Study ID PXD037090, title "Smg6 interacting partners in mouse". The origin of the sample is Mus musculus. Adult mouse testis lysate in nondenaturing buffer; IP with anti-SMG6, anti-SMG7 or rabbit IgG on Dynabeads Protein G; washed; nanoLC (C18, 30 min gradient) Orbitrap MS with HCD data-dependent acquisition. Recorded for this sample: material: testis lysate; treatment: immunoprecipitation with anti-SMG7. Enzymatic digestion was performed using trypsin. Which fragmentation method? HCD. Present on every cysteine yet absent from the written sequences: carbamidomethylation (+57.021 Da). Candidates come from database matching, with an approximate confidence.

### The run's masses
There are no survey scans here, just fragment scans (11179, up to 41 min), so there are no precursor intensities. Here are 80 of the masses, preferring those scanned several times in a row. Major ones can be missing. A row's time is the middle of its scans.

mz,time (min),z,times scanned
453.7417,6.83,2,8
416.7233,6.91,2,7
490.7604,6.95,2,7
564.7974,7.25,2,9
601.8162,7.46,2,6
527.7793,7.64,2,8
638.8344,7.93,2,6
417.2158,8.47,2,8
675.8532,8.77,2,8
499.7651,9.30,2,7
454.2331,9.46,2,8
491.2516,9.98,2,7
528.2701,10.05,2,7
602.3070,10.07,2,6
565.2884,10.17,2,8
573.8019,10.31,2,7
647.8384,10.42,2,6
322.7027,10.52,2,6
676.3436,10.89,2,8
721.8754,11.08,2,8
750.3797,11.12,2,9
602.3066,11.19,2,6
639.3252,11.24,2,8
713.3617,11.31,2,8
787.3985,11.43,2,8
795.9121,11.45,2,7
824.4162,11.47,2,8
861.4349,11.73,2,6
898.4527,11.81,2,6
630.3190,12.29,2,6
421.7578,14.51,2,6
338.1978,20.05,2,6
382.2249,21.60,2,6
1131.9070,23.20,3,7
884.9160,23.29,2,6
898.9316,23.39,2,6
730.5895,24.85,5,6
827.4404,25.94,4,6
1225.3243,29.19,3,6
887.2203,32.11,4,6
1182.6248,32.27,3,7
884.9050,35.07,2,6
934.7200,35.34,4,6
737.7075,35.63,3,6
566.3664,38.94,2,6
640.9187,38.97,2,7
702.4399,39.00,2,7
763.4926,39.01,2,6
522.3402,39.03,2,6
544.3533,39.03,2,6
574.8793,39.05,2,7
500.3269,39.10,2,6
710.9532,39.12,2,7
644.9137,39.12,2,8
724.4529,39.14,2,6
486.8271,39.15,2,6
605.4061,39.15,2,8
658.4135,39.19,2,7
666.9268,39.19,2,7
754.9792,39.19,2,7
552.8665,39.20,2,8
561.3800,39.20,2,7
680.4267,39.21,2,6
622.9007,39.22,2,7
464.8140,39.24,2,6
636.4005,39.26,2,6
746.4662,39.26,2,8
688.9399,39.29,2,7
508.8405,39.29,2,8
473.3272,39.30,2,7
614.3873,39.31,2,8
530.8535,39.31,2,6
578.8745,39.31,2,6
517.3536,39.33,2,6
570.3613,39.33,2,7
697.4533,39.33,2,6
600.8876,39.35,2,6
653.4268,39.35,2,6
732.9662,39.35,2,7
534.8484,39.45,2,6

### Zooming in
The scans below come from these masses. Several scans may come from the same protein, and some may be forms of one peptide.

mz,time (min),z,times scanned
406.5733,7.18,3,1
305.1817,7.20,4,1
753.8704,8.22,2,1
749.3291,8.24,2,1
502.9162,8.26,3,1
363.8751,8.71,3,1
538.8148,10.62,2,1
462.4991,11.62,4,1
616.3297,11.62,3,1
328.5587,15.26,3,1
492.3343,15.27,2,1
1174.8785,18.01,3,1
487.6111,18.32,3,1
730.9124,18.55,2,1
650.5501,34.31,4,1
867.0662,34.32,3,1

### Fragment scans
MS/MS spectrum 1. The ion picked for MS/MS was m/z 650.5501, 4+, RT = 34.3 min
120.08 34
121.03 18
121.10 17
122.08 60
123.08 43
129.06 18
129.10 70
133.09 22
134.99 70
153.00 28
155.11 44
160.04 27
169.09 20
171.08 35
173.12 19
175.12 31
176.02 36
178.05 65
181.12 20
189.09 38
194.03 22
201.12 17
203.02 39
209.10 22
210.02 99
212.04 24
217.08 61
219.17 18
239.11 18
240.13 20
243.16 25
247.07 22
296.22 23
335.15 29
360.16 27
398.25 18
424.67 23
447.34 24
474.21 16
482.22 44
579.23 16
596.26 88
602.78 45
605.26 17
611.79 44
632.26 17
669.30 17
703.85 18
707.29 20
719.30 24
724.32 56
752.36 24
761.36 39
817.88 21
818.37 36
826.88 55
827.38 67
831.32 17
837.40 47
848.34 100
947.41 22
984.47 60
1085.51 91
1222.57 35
Sequence: TDEKMNEVMDLAHTFLQNFCR, high
What each peak is:
120.08 → Imm-F
175.12 → y1
189.09 → a2
209.10 → int(AH)
217.08 → b2
239.11 → int(HT)
247.07 → int(MD)
335.15 → y2
360.16 → b6++
424.67 → b7++
482.22 → y3
579.23 → y4-NH3
596.26 → y4
602.78 → y9-H2O++
605.26 → b5
611.79 → y9++
703.85 → y11++
707.29 → y5-NH3
719.30 → b6
724.32 → y5
752.36 → y12-H2O++
761.36 → y12++
817.88 → y13-H2O++
818.37 → y13-NH3++
826.88 → y13++
827.38 → y13++ iso1
831.32 → b7-NH3
837.40 → y6
848.34 → b7
947.41 → b8
984.47 → y7
1085.51 → y8
1222.57 → y9

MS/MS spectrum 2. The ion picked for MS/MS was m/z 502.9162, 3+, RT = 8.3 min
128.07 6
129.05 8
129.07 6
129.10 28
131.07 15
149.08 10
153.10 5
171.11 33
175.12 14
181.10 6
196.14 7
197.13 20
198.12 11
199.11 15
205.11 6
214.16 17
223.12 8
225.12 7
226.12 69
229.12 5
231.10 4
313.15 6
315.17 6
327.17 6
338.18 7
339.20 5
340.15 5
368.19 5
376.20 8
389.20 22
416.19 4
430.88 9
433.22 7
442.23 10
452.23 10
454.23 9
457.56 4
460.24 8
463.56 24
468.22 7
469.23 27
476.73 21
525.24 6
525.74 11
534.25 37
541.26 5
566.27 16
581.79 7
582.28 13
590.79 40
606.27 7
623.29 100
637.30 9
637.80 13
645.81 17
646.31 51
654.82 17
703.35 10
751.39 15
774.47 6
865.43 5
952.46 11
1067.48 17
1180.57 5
Sequence: TPQIDSNKGNNYR, high
What each peak is:
171.11 → a2
175.12 → y1
181.10 → b2-H2O
198.12 → int(PQ-CO)
199.11 → b2
226.12 → int(PQ)
229.12 → int(ID)
327.17 → b3
338.18 → y2
339.20 → int(PQI)
376.20 → y6++
433.22 → y7++
452.23 → y3
454.23 → int(PQID)
468.22 → y8-NH3++
469.23 → y12+++
476.73 → y8++
525.24 → y9-H2O++
525.74 → y9-NH3++
534.25 → y9++
541.26 → int(PQIDS)
566.27 → y4
581.79 → y10-H2O++
582.28 → y10-NH3++
590.79 → y10++
623.29 → y5
645.81 → y11-H2O++
646.31 → y11-NH3++
654.82 → y11++
703.35 → y12++
751.39 → y6
865.43 → y7
952.46 → y8
1067.48 → y9
1180.57 → y10

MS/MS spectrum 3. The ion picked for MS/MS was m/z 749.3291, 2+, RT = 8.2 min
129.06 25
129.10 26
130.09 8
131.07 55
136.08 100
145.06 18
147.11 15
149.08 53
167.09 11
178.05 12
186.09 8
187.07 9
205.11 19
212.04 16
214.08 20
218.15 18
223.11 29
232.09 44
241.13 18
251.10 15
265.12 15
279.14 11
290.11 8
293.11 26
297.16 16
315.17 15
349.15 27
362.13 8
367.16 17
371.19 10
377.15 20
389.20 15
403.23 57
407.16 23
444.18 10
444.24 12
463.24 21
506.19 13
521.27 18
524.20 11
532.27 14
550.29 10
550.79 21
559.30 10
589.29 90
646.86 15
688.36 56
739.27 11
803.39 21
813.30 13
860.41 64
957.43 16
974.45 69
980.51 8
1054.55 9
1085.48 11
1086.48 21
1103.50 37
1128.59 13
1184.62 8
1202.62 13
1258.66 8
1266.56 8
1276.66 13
Sequence: SGSYENGDVGEGQAK, high
What each peak is:
129.10 → y1-H2O
130.09 → y1-NH3
136.08 → Imm-Y
145.06 → b2
147.11 → y1
186.09 → int(GQ)
187.07 → int(GE)
214.08 → b3-H2O
218.15 → y2
223.11 → int(SY-CO)
232.09 → b3
251.10 → int(SY)
265.12 → int(YE-CO)
293.11 → int(YE)
377.15 → b4-H2O
403.23 → y4
407.16 → int(YEN)
506.19 → b5-H2O
524.20 → b5
532.27 → y5
589.29 → y6
688.36 → y7
803.39 → y8
860.41 → y9
957.43 → y10-NH3
974.45 → y10
1085.48 → y11-H2O
1086.48 → y11-NH3
1103.50 → y11
1266.56 → y12

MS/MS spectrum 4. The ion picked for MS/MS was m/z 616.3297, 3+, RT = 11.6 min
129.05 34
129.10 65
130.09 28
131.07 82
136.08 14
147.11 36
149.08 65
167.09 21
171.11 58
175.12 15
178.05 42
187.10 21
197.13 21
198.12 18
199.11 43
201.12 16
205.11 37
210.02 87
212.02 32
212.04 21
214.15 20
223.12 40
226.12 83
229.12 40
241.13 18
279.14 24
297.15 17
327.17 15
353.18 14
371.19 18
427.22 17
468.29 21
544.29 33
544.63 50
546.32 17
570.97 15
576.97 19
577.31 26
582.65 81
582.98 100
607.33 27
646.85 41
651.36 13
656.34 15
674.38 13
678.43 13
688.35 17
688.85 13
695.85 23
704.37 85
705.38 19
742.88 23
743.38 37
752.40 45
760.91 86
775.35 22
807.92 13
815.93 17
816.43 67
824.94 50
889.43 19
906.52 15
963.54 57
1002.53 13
Relative to scan 2, the neutral mass is about 340.24 Da heavier. Shared peaks include scan 2's b2 and b3. Moved by the same mass, divided by the ion's charge: that scan's y2 to 678.43 (y5 here), y4 to 906.52 (y7 here), y5 to 963.54 (y8 here), y6++ to 546.32 (y9++ here), y8++ to 646.85 (y11++ here).
Sequence: TPQIDSNKGNNYRIVK, high
What each peak is:
129.10 → y1-H2O
130.09 → y1-NH3
136.08 → Imm-Y
147.11 → y1
171.11 → a2
199.11 → b2
327.17 → b3
546.32 → y9++
582.65 → y15+++
582.98 → y15+++ iso1
646.85 → y11++
678.43 → y5
695.85 → y12-NH3++
704.37 → y12++
752.40 → y13-NH3++
760.91 → y13++
815.93 → y14-H2O++
816.43 → y14-NH3++
824.94 → y14++
906.52 → y7
963.54 → y8

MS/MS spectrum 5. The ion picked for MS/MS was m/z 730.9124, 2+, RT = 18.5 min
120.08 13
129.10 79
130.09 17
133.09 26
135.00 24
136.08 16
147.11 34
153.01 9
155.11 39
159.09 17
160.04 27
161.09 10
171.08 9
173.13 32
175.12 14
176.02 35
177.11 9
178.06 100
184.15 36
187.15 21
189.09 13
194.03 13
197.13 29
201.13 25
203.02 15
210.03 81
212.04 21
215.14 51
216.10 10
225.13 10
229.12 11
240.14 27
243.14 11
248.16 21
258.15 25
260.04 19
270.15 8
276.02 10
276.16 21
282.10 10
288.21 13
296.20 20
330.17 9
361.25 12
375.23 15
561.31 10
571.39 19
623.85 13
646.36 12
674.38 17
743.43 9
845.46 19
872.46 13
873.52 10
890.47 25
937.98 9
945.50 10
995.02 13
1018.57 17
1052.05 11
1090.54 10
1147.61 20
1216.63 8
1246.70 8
Sequence: LTVEKSELWVEK, fairly high
What each peak is:
129.10 → y1-H2O
130.09 → y1-NH3
147.11 → y1
159.09 → Imm-W
187.15 → a2
197.13 → b2-H2O
215.14 → b2
258.15 → y2-H2O
276.16 → y2
296.20 → b3-H2O
330.17 → int(TVE)
375.23 → y3
561.31 → y4
623.85 → y10++
674.38 → y11++
872.46 → y7-H2O
890.47 → y7
1018.57 → y8
1147.61 → y9
1246.70 → y10

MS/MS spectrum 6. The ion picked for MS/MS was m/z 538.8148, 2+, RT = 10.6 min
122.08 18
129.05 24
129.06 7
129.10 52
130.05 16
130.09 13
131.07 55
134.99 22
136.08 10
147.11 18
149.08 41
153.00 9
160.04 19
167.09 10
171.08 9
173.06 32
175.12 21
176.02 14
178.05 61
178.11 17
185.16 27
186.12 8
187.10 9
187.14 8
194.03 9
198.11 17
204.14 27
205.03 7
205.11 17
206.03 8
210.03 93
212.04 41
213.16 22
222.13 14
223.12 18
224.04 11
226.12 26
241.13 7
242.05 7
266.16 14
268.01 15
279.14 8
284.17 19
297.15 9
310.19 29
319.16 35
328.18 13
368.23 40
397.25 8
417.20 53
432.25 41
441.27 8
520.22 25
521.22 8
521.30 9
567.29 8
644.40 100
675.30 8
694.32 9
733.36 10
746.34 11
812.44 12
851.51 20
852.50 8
Sequence: PQNQVLLHK, medium
What each peak is:
129.10 → y1-H2O
130.09 → y1-NH3
147.11 → y1
226.12 → b2
266.16 → y2-H2O
284.17 → y2
397.25 → y3
567.29 → b5
851.51 → y7

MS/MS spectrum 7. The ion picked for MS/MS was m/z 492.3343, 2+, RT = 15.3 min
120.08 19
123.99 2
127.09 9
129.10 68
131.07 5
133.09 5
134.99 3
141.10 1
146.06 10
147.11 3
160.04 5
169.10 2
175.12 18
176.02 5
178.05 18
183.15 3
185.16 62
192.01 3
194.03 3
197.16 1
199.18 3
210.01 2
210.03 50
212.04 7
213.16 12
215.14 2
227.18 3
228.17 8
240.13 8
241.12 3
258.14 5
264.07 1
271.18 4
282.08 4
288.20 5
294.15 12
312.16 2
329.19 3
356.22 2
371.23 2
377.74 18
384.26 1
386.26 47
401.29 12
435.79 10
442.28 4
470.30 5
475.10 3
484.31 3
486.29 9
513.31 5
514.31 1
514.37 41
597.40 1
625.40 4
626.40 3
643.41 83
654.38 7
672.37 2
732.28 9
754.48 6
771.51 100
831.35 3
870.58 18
Sequence: IVKEILIR, high
What each peak is:
175.12 → y1
185.16 → a2
199.18 → int(IL-CO)
213.16 → b2
227.18 → int(IL)
228.17 → int(VK)
240.13 → int(KE-H2O)
258.14 → int(KE)
271.18 → y2-NH3
288.20 → y2
356.22 → int(EIL)
371.23 → int(KEI)
377.74 → y6-NH3++
384.26 → y3-NH3
386.26 → y6++
401.29 → y3
435.79 → y7++
470.30 → b4
484.31 → int(KEIL)
514.37 → y4
625.40 → y5-H2O
643.41 → y5
754.48 → y6-NH3
771.51 → y6
870.58 → y7

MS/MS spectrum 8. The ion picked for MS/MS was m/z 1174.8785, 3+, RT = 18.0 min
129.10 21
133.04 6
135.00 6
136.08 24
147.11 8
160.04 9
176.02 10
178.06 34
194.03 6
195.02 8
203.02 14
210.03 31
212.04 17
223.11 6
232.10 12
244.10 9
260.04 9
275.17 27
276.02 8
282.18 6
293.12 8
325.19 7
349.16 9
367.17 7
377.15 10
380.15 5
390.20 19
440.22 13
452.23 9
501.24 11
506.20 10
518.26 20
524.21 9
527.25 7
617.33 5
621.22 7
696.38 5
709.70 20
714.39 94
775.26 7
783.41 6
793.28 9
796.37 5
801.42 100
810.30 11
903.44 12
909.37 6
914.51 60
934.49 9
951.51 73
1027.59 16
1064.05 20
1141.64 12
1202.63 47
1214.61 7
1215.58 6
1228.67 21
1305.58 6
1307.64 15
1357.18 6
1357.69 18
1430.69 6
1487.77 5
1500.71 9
Compared with scan 3, this peptide measures about 2024.97 Da heavier. Shared peaks include scan 3's b3, b5 and y1.
Sequence: SGSYENGDVGEGQAKGGEEANEESNLLSPVQDGAK, fairly high
What each peak is:
129.10 → y1-H2O
136.08 → Imm-Y
147.11 → y1
232.10 → b3
244.10 → int(EN)
275.17 → y3
293.12 → int(YE)
325.19 → int(PVQ)
377.15 → b4-H2O
380.15 → int(SYE)
390.20 → y4
440.22 → int(PVQD)
501.24 → y5-NH3
506.20 → b5-H2O
518.26 → y5
524.21 → b5
617.33 → y6
621.22 → b6-NH3
696.38 → y7-H2O
714.39 → y7
783.41 → y8-H2O
793.28 → b8-NH3
801.42 → y8
810.30 → b8
909.37 → b9
914.51 → y9
1027.59 → y10
1141.64 → y11
1228.67 → y12
1307.64 → y26++

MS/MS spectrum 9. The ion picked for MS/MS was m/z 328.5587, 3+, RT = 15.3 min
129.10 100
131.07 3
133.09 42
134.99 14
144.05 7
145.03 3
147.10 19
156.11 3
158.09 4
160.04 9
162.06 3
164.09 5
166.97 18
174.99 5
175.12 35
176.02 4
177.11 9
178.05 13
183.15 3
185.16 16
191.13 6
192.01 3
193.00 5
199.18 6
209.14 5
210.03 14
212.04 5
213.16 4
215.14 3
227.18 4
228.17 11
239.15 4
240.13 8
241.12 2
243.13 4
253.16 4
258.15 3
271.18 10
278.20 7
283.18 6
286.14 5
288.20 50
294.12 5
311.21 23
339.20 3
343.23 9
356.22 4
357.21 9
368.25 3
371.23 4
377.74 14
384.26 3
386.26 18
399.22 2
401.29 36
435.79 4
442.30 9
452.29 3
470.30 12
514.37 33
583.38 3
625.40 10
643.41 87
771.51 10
Same neutral mass as scan 7, at another charge and at about the same time. Recurring here: scan 7's y1, y2, y3, y4, y5, y6, y6++ and y7++.
Sequence: IVKEILIR, high
What each peak is:
158.09 → y1-NH3
175.12 → y1
185.16 → a2
199.18 → int(IL-CO)
213.16 → b2
215.14 → int(EI-CO)
227.18 → int(IL)
228.17 → int(VK)
240.13 → int(KE-H2O)
243.13 → int(EI)
258.15 → int(KE)
271.18 → y2-NH3
288.20 → y2
339.20 → int(VKE-H2O)
356.22 → int(EIL)
357.21 → int(VKE)
371.23 → int(KEI)
377.74 → y6-NH3++
384.26 → y3-NH3
386.26 → y6++
401.29 → y3
435.79 → y7++
442.30 → a4
452.29 → b4-H2O
470.30 → b4
514.37 → y4
583.38 → b5
625.40 → y5-H2O
643.41 → y5
771.51 → y6

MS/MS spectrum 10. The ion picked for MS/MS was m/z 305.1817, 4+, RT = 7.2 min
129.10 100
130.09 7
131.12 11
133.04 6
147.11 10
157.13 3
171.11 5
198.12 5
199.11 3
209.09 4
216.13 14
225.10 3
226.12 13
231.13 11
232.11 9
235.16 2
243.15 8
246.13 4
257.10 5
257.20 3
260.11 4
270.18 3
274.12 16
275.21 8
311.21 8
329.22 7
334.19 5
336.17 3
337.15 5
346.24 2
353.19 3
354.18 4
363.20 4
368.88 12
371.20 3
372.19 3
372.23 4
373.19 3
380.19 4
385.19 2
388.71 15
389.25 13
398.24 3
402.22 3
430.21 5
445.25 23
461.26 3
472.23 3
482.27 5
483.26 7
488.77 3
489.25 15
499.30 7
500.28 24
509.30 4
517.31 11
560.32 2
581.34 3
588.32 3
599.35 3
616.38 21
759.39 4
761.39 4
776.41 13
Sequence: LSKLCVQNKK, high
What each peak is:
129.10 → y1-H2O
130.09 → y1-NH3
133.04 → Imm-C(cam)
147.11 → y1
257.20 → y2-H2O
275.21 → y2
311.21 → b3-H2O
329.22 → b3
368.88 → y9+++
371.20 → int(QNK)
372.23 → y3-NH3
373.19 → int(LCV)
380.19 → y6-NH3++
388.71 → y6++
389.25 → y3
402.22 → int(KLC)
445.25 → y7++
489.25 → int(SKLC)
499.30 → y4-H2O
500.28 → y4-NH3
509.30 → y8++
517.31 → y4
599.35 → y5-NH3
616.38 → y5
759.39 → y6-NH3
776.41 → y6

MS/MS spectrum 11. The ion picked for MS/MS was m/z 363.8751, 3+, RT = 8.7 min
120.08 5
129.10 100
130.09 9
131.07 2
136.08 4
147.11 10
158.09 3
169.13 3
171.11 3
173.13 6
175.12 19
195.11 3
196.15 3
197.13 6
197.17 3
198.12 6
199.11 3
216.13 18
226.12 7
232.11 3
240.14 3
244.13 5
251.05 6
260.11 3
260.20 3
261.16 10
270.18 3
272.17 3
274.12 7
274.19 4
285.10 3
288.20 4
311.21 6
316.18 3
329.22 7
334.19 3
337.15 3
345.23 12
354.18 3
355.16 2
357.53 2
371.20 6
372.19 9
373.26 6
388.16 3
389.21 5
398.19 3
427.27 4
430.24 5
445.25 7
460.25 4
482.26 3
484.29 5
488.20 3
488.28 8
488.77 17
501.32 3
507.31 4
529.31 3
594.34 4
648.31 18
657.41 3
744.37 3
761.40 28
Compared with scan 10, the neutral mass is about 128.09 Da lighter. The peaks in common include scan 10's b3 and y1. Shifted by that mass, divided by the ion's charge: that scan's y3 to 261.16 (y2 here), y4 to 389.21 (y3 here), y5 to 488.28 (y4 here), y6 to 648.31 (y5 here), y8++ to 445.25 (y7++ here).
Sequence: LSKLCVQNK, high
What each peak is:
129.10 → y1-H2O
130.09 → y1-NH3
147.11 → y1
173.13 → a2
195.11 → y3++
244.13 → y2-NH3
261.16 → y2
311.21 → b3-H2O
329.22 → b3
371.20 → y3-H2O
372.19 → y3-NH3
389.21 → y3
445.25 → y7++
488.28 → y4
488.77 → y8++
648.31 → y5
744.37 → y6-NH3
761.40 → y6

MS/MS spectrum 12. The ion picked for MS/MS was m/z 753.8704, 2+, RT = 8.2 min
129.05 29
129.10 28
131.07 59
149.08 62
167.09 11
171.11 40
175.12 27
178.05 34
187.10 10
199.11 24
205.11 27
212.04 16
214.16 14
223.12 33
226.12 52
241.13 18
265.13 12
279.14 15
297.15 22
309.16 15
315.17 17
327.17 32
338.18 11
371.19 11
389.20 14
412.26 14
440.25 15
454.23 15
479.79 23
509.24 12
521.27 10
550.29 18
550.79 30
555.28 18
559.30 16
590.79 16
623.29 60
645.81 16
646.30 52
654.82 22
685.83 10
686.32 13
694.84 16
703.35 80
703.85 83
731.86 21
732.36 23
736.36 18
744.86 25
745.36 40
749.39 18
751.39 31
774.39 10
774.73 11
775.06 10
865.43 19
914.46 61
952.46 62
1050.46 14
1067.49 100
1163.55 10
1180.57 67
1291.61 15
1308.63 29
The same neutral mass as scan 2, in a different charge state and at about the same time. Shared peaks include that scan's y6, y7, y8, y9, y10, y10++, y11++ and y12++.
Sequence: TPQIDSNKGNNYR, high
What each peak is:
171.11 → a2
175.12 → y1
199.11 → b2
226.12 → int(PQ)
309.16 → b3-H2O
327.17 → b3
338.18 → y2
412.26 → a4
440.25 → b4
454.23 → int(PQID)
555.28 → b5
590.79 → y10++
623.29 → y5
645.81 → y11-H2O++
646.30 → y11-NH3++
654.82 → y11++
694.84 → y12-NH3++
703.35 → y12++
703.85 → y12++ iso1
744.86 → precursor-H2O++
745.36 → precursor-NH3++
751.39 → y6
865.43 → y7
952.46 → y8
1050.46 → y9-NH3
1067.49 → y9
1163.55 → y10-NH3
1180.57 → y10
1291.61 → y11-NH3
1308.63 → y11

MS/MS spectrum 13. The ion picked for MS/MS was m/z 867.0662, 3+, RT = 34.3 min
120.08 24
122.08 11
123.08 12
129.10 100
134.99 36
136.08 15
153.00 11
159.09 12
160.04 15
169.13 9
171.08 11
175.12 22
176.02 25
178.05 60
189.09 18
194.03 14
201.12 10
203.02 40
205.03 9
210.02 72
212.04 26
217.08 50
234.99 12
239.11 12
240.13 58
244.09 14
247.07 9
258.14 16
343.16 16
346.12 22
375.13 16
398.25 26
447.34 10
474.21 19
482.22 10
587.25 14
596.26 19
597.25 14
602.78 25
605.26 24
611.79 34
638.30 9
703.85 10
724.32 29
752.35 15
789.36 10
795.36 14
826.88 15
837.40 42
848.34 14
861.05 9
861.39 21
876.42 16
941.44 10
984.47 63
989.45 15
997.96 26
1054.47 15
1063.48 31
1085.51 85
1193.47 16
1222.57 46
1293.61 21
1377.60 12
The same neutral mass as scan 1, at another charge and at about the same time. Recurring here: that scan's y5, y6, y7, y8, y9, y9++, y11++ and y13++.
Sequence: TDEKMNEVMDLAHTFLQNFCR, high
What each peak is:
120.08 → Imm-F
175.12 → y1
189.09 → a2
217.08 → b2
239.11 → int(HT)
240.13 → int(EK-H2O)
244.09 → int(NE)
247.07 → int(MD)
258.14 → int(EK)
343.16 → int(NEV)
346.12 → b3
375.13 → int(MNE)
474.21 → b8++
482.22 → y3
587.25 → b5-H2O
596.26 → y4
597.25 → b10++
602.78 → y9-H2O++
605.26 → b5
611.79 → y9++
638.30 → y10-H2O++
703.85 → y11++
724.32 → y5
752.35 → y12-H2O++
826.88 → y13++
837.40 → y6
848.34 → b7
861.05 → precursor-H2O+++
861.39 → precursor-NH3+++
876.42 → y14++
984.47 → y7
989.45 → y16-NH3++
997.96 → y16++
1054.47 → y17-H2O++
1063.48 → y17++
1085.51 → y8
1193.47 → b10
1222.57 → y9
1293.61 → y10
1377.60 → b12

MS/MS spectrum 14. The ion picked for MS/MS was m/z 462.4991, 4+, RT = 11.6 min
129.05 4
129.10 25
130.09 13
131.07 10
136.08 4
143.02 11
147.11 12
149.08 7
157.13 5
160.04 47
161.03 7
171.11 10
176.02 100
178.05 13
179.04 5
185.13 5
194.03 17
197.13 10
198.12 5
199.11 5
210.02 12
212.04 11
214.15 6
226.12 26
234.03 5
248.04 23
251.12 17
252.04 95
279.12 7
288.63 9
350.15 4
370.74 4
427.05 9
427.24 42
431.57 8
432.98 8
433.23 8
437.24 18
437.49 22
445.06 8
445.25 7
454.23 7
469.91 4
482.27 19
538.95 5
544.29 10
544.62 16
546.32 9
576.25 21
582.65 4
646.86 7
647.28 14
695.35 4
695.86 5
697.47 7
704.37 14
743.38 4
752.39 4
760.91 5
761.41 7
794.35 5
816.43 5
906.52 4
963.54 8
Same neutral mass as scan 4, in a different charge state and at about the same time. Shared peaks include scan 4's y1, y7, y8, y9++, y11++, y12++, y13++ and y15+++.
Sequence: TPQIDSNKGNNYRIVK, high
What each peak is:
129.10 → y1-H2O
130.09 → y1-NH3
136.08 → Imm-Y
147.11 → y1
171.11 → a2
199.11 → b2
431.57 → y11+++
437.24 → y15++++
437.49 → y15++++ iso1
445.25 → y7-NH3++
469.91 → y12+++
482.27 → y8++
546.32 → y9++
582.65 → y15+++
646.86 → y11++
695.86 → y12-NH3++
704.37 → y12++
752.39 → y13-NH3++
760.91 → y13++
761.41 → y13++ iso1
816.43 → y14-NH3++
906.52 → y7
963.54 → y8

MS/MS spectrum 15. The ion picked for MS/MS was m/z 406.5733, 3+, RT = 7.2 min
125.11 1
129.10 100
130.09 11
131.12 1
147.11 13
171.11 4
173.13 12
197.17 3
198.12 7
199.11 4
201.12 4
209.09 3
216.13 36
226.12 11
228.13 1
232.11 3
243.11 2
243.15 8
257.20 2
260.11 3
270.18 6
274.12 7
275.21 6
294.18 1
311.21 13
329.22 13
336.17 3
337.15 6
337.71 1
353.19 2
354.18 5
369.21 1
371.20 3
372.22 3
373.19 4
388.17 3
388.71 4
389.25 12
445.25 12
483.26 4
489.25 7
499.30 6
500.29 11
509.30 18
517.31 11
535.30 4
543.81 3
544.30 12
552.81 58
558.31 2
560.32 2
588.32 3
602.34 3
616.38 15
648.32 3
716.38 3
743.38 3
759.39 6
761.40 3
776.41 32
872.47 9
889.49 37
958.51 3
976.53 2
The same neutral mass as scan 10, in a different charge state and at about the same time. Shared peaks include scan 10's y2, y3, y4, y5, y6, y6++, y7++ and y8++.
Sequence: LSKLCVQNKK, high
What each peak is:
129.10 → y1-H2O
130.09 → y1-NH3
147.11 → y1
173.13 → a2
198.12 → int(SK-H2O)
201.12 → b2
216.13 → int(SK)
228.13 → int(VQ)
232.11 → int(CV-CO)
243.11 → int(QN)
243.15 → int(NK)
257.20 → y2-H2O
260.11 → int(CV)
274.12 → int(LC)
275.21 → y2
311.21 → b3-H2O
329.22 → b3
371.20 → int(QNK)
372.22 → y3-NH3
373.19 → int(LCV)
388.17 → int(CVQ)
388.71 → y6++
389.25 → y3
445.25 → y7++
489.25 → int(SKLC)
499.30 → y4-H2O
500.29 → y4-NH3
509.30 → y8++
517.31 → y4
543.81 → y9-H2O++
544.30 → y9-NH3++
552.81 → y9++
602.34 → b5
616.38 → y5
759.39 → y6-NH3
776.41 → y6
872.47 → y7-NH3
889.49 → y7

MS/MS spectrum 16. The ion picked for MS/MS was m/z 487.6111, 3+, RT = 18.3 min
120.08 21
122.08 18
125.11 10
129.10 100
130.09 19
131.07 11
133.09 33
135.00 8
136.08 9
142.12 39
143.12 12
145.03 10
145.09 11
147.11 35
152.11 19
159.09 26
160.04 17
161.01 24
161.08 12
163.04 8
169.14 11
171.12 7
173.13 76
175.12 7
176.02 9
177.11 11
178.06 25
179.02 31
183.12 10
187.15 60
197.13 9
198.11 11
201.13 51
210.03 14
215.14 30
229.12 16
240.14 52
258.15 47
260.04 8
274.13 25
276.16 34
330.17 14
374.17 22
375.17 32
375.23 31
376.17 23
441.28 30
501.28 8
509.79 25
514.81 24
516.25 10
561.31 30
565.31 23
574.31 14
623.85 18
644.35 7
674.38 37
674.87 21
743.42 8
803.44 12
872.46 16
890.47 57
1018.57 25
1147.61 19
Same neutral mass as scan 5, in a different charge state and at about the same time. The peaks in common include that scan's y1, y2, y3, y4, y7, y8, y9 and y10++.
Sequence: LTVEKSELWVEK, fairly high
What each peak is:
129.10 → y1-H2O
130.09 → y1-NH3
147.11 → y1
159.09 → Imm-W
187.15 → a2
197.13 → b2-H2O
215.14 → b2
258.15 → y2-H2O
276.16 → y2
330.17 → int(TVE)
375.23 → y3
501.28 → y8-NH3++
509.79 → y8++
516.25 → int(SELW)
561.31 → y4
565.31 → y9-H2O++
574.31 → y9++
623.85 → y10++
803.44 → y6
872.46 → y7-H2O
890.47 → y7
1018.57 → y8
1147.61 → y9

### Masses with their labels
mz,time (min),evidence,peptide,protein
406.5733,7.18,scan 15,LSKLCVQNKK,Itpr2
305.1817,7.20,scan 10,LSKLCVQNKK,Itpr2
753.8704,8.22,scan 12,TPQIDSNKGNNYR,Itpr2
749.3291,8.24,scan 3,SGSYENGDVGEGQAK,Itpr2
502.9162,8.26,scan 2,TPQIDSNKGNNYR,Itpr2
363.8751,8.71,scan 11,LSKLCVQNK,Itpr2
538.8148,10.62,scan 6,PQNQVLLHK (uncertain),"Itpr2, if the peptide is right"
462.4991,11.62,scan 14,TPQIDSNKGNNYRIVK,Itpr2
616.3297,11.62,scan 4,TPQIDSNKGNNYRIVK,Itpr2
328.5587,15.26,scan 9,IVKEILIR,Itpr2
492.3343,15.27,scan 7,IVKEILIR,Itpr2
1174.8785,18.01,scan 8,SGSYENGDVGEGQAKGGEEANEESNLLSPVQDGAK,Itpr2
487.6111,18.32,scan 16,LTVEKSELWVEK,Itpr2
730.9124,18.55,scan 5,LTVEKSELWVEK,Itpr2
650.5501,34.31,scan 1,TDEKMNEVMDLAHTFLQNFCR,Itpr2
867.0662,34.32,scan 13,TDEKMNEVMDLAHTFLQNFCR,Itpr2

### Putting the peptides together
- Scans 1, 2, 3, 4, 5, 7, 8, 9, 10, 11, 12, 13, 14, 15 and 16: 9 peptides of Inositol 1,4,5-trisphosphate-gated calcium channel ITPR2 (Itpr2, Q9Z329). These scans cover residues 1121-1198 and 1227-1247 of its 2701 residues. Scan 6 may belong here too.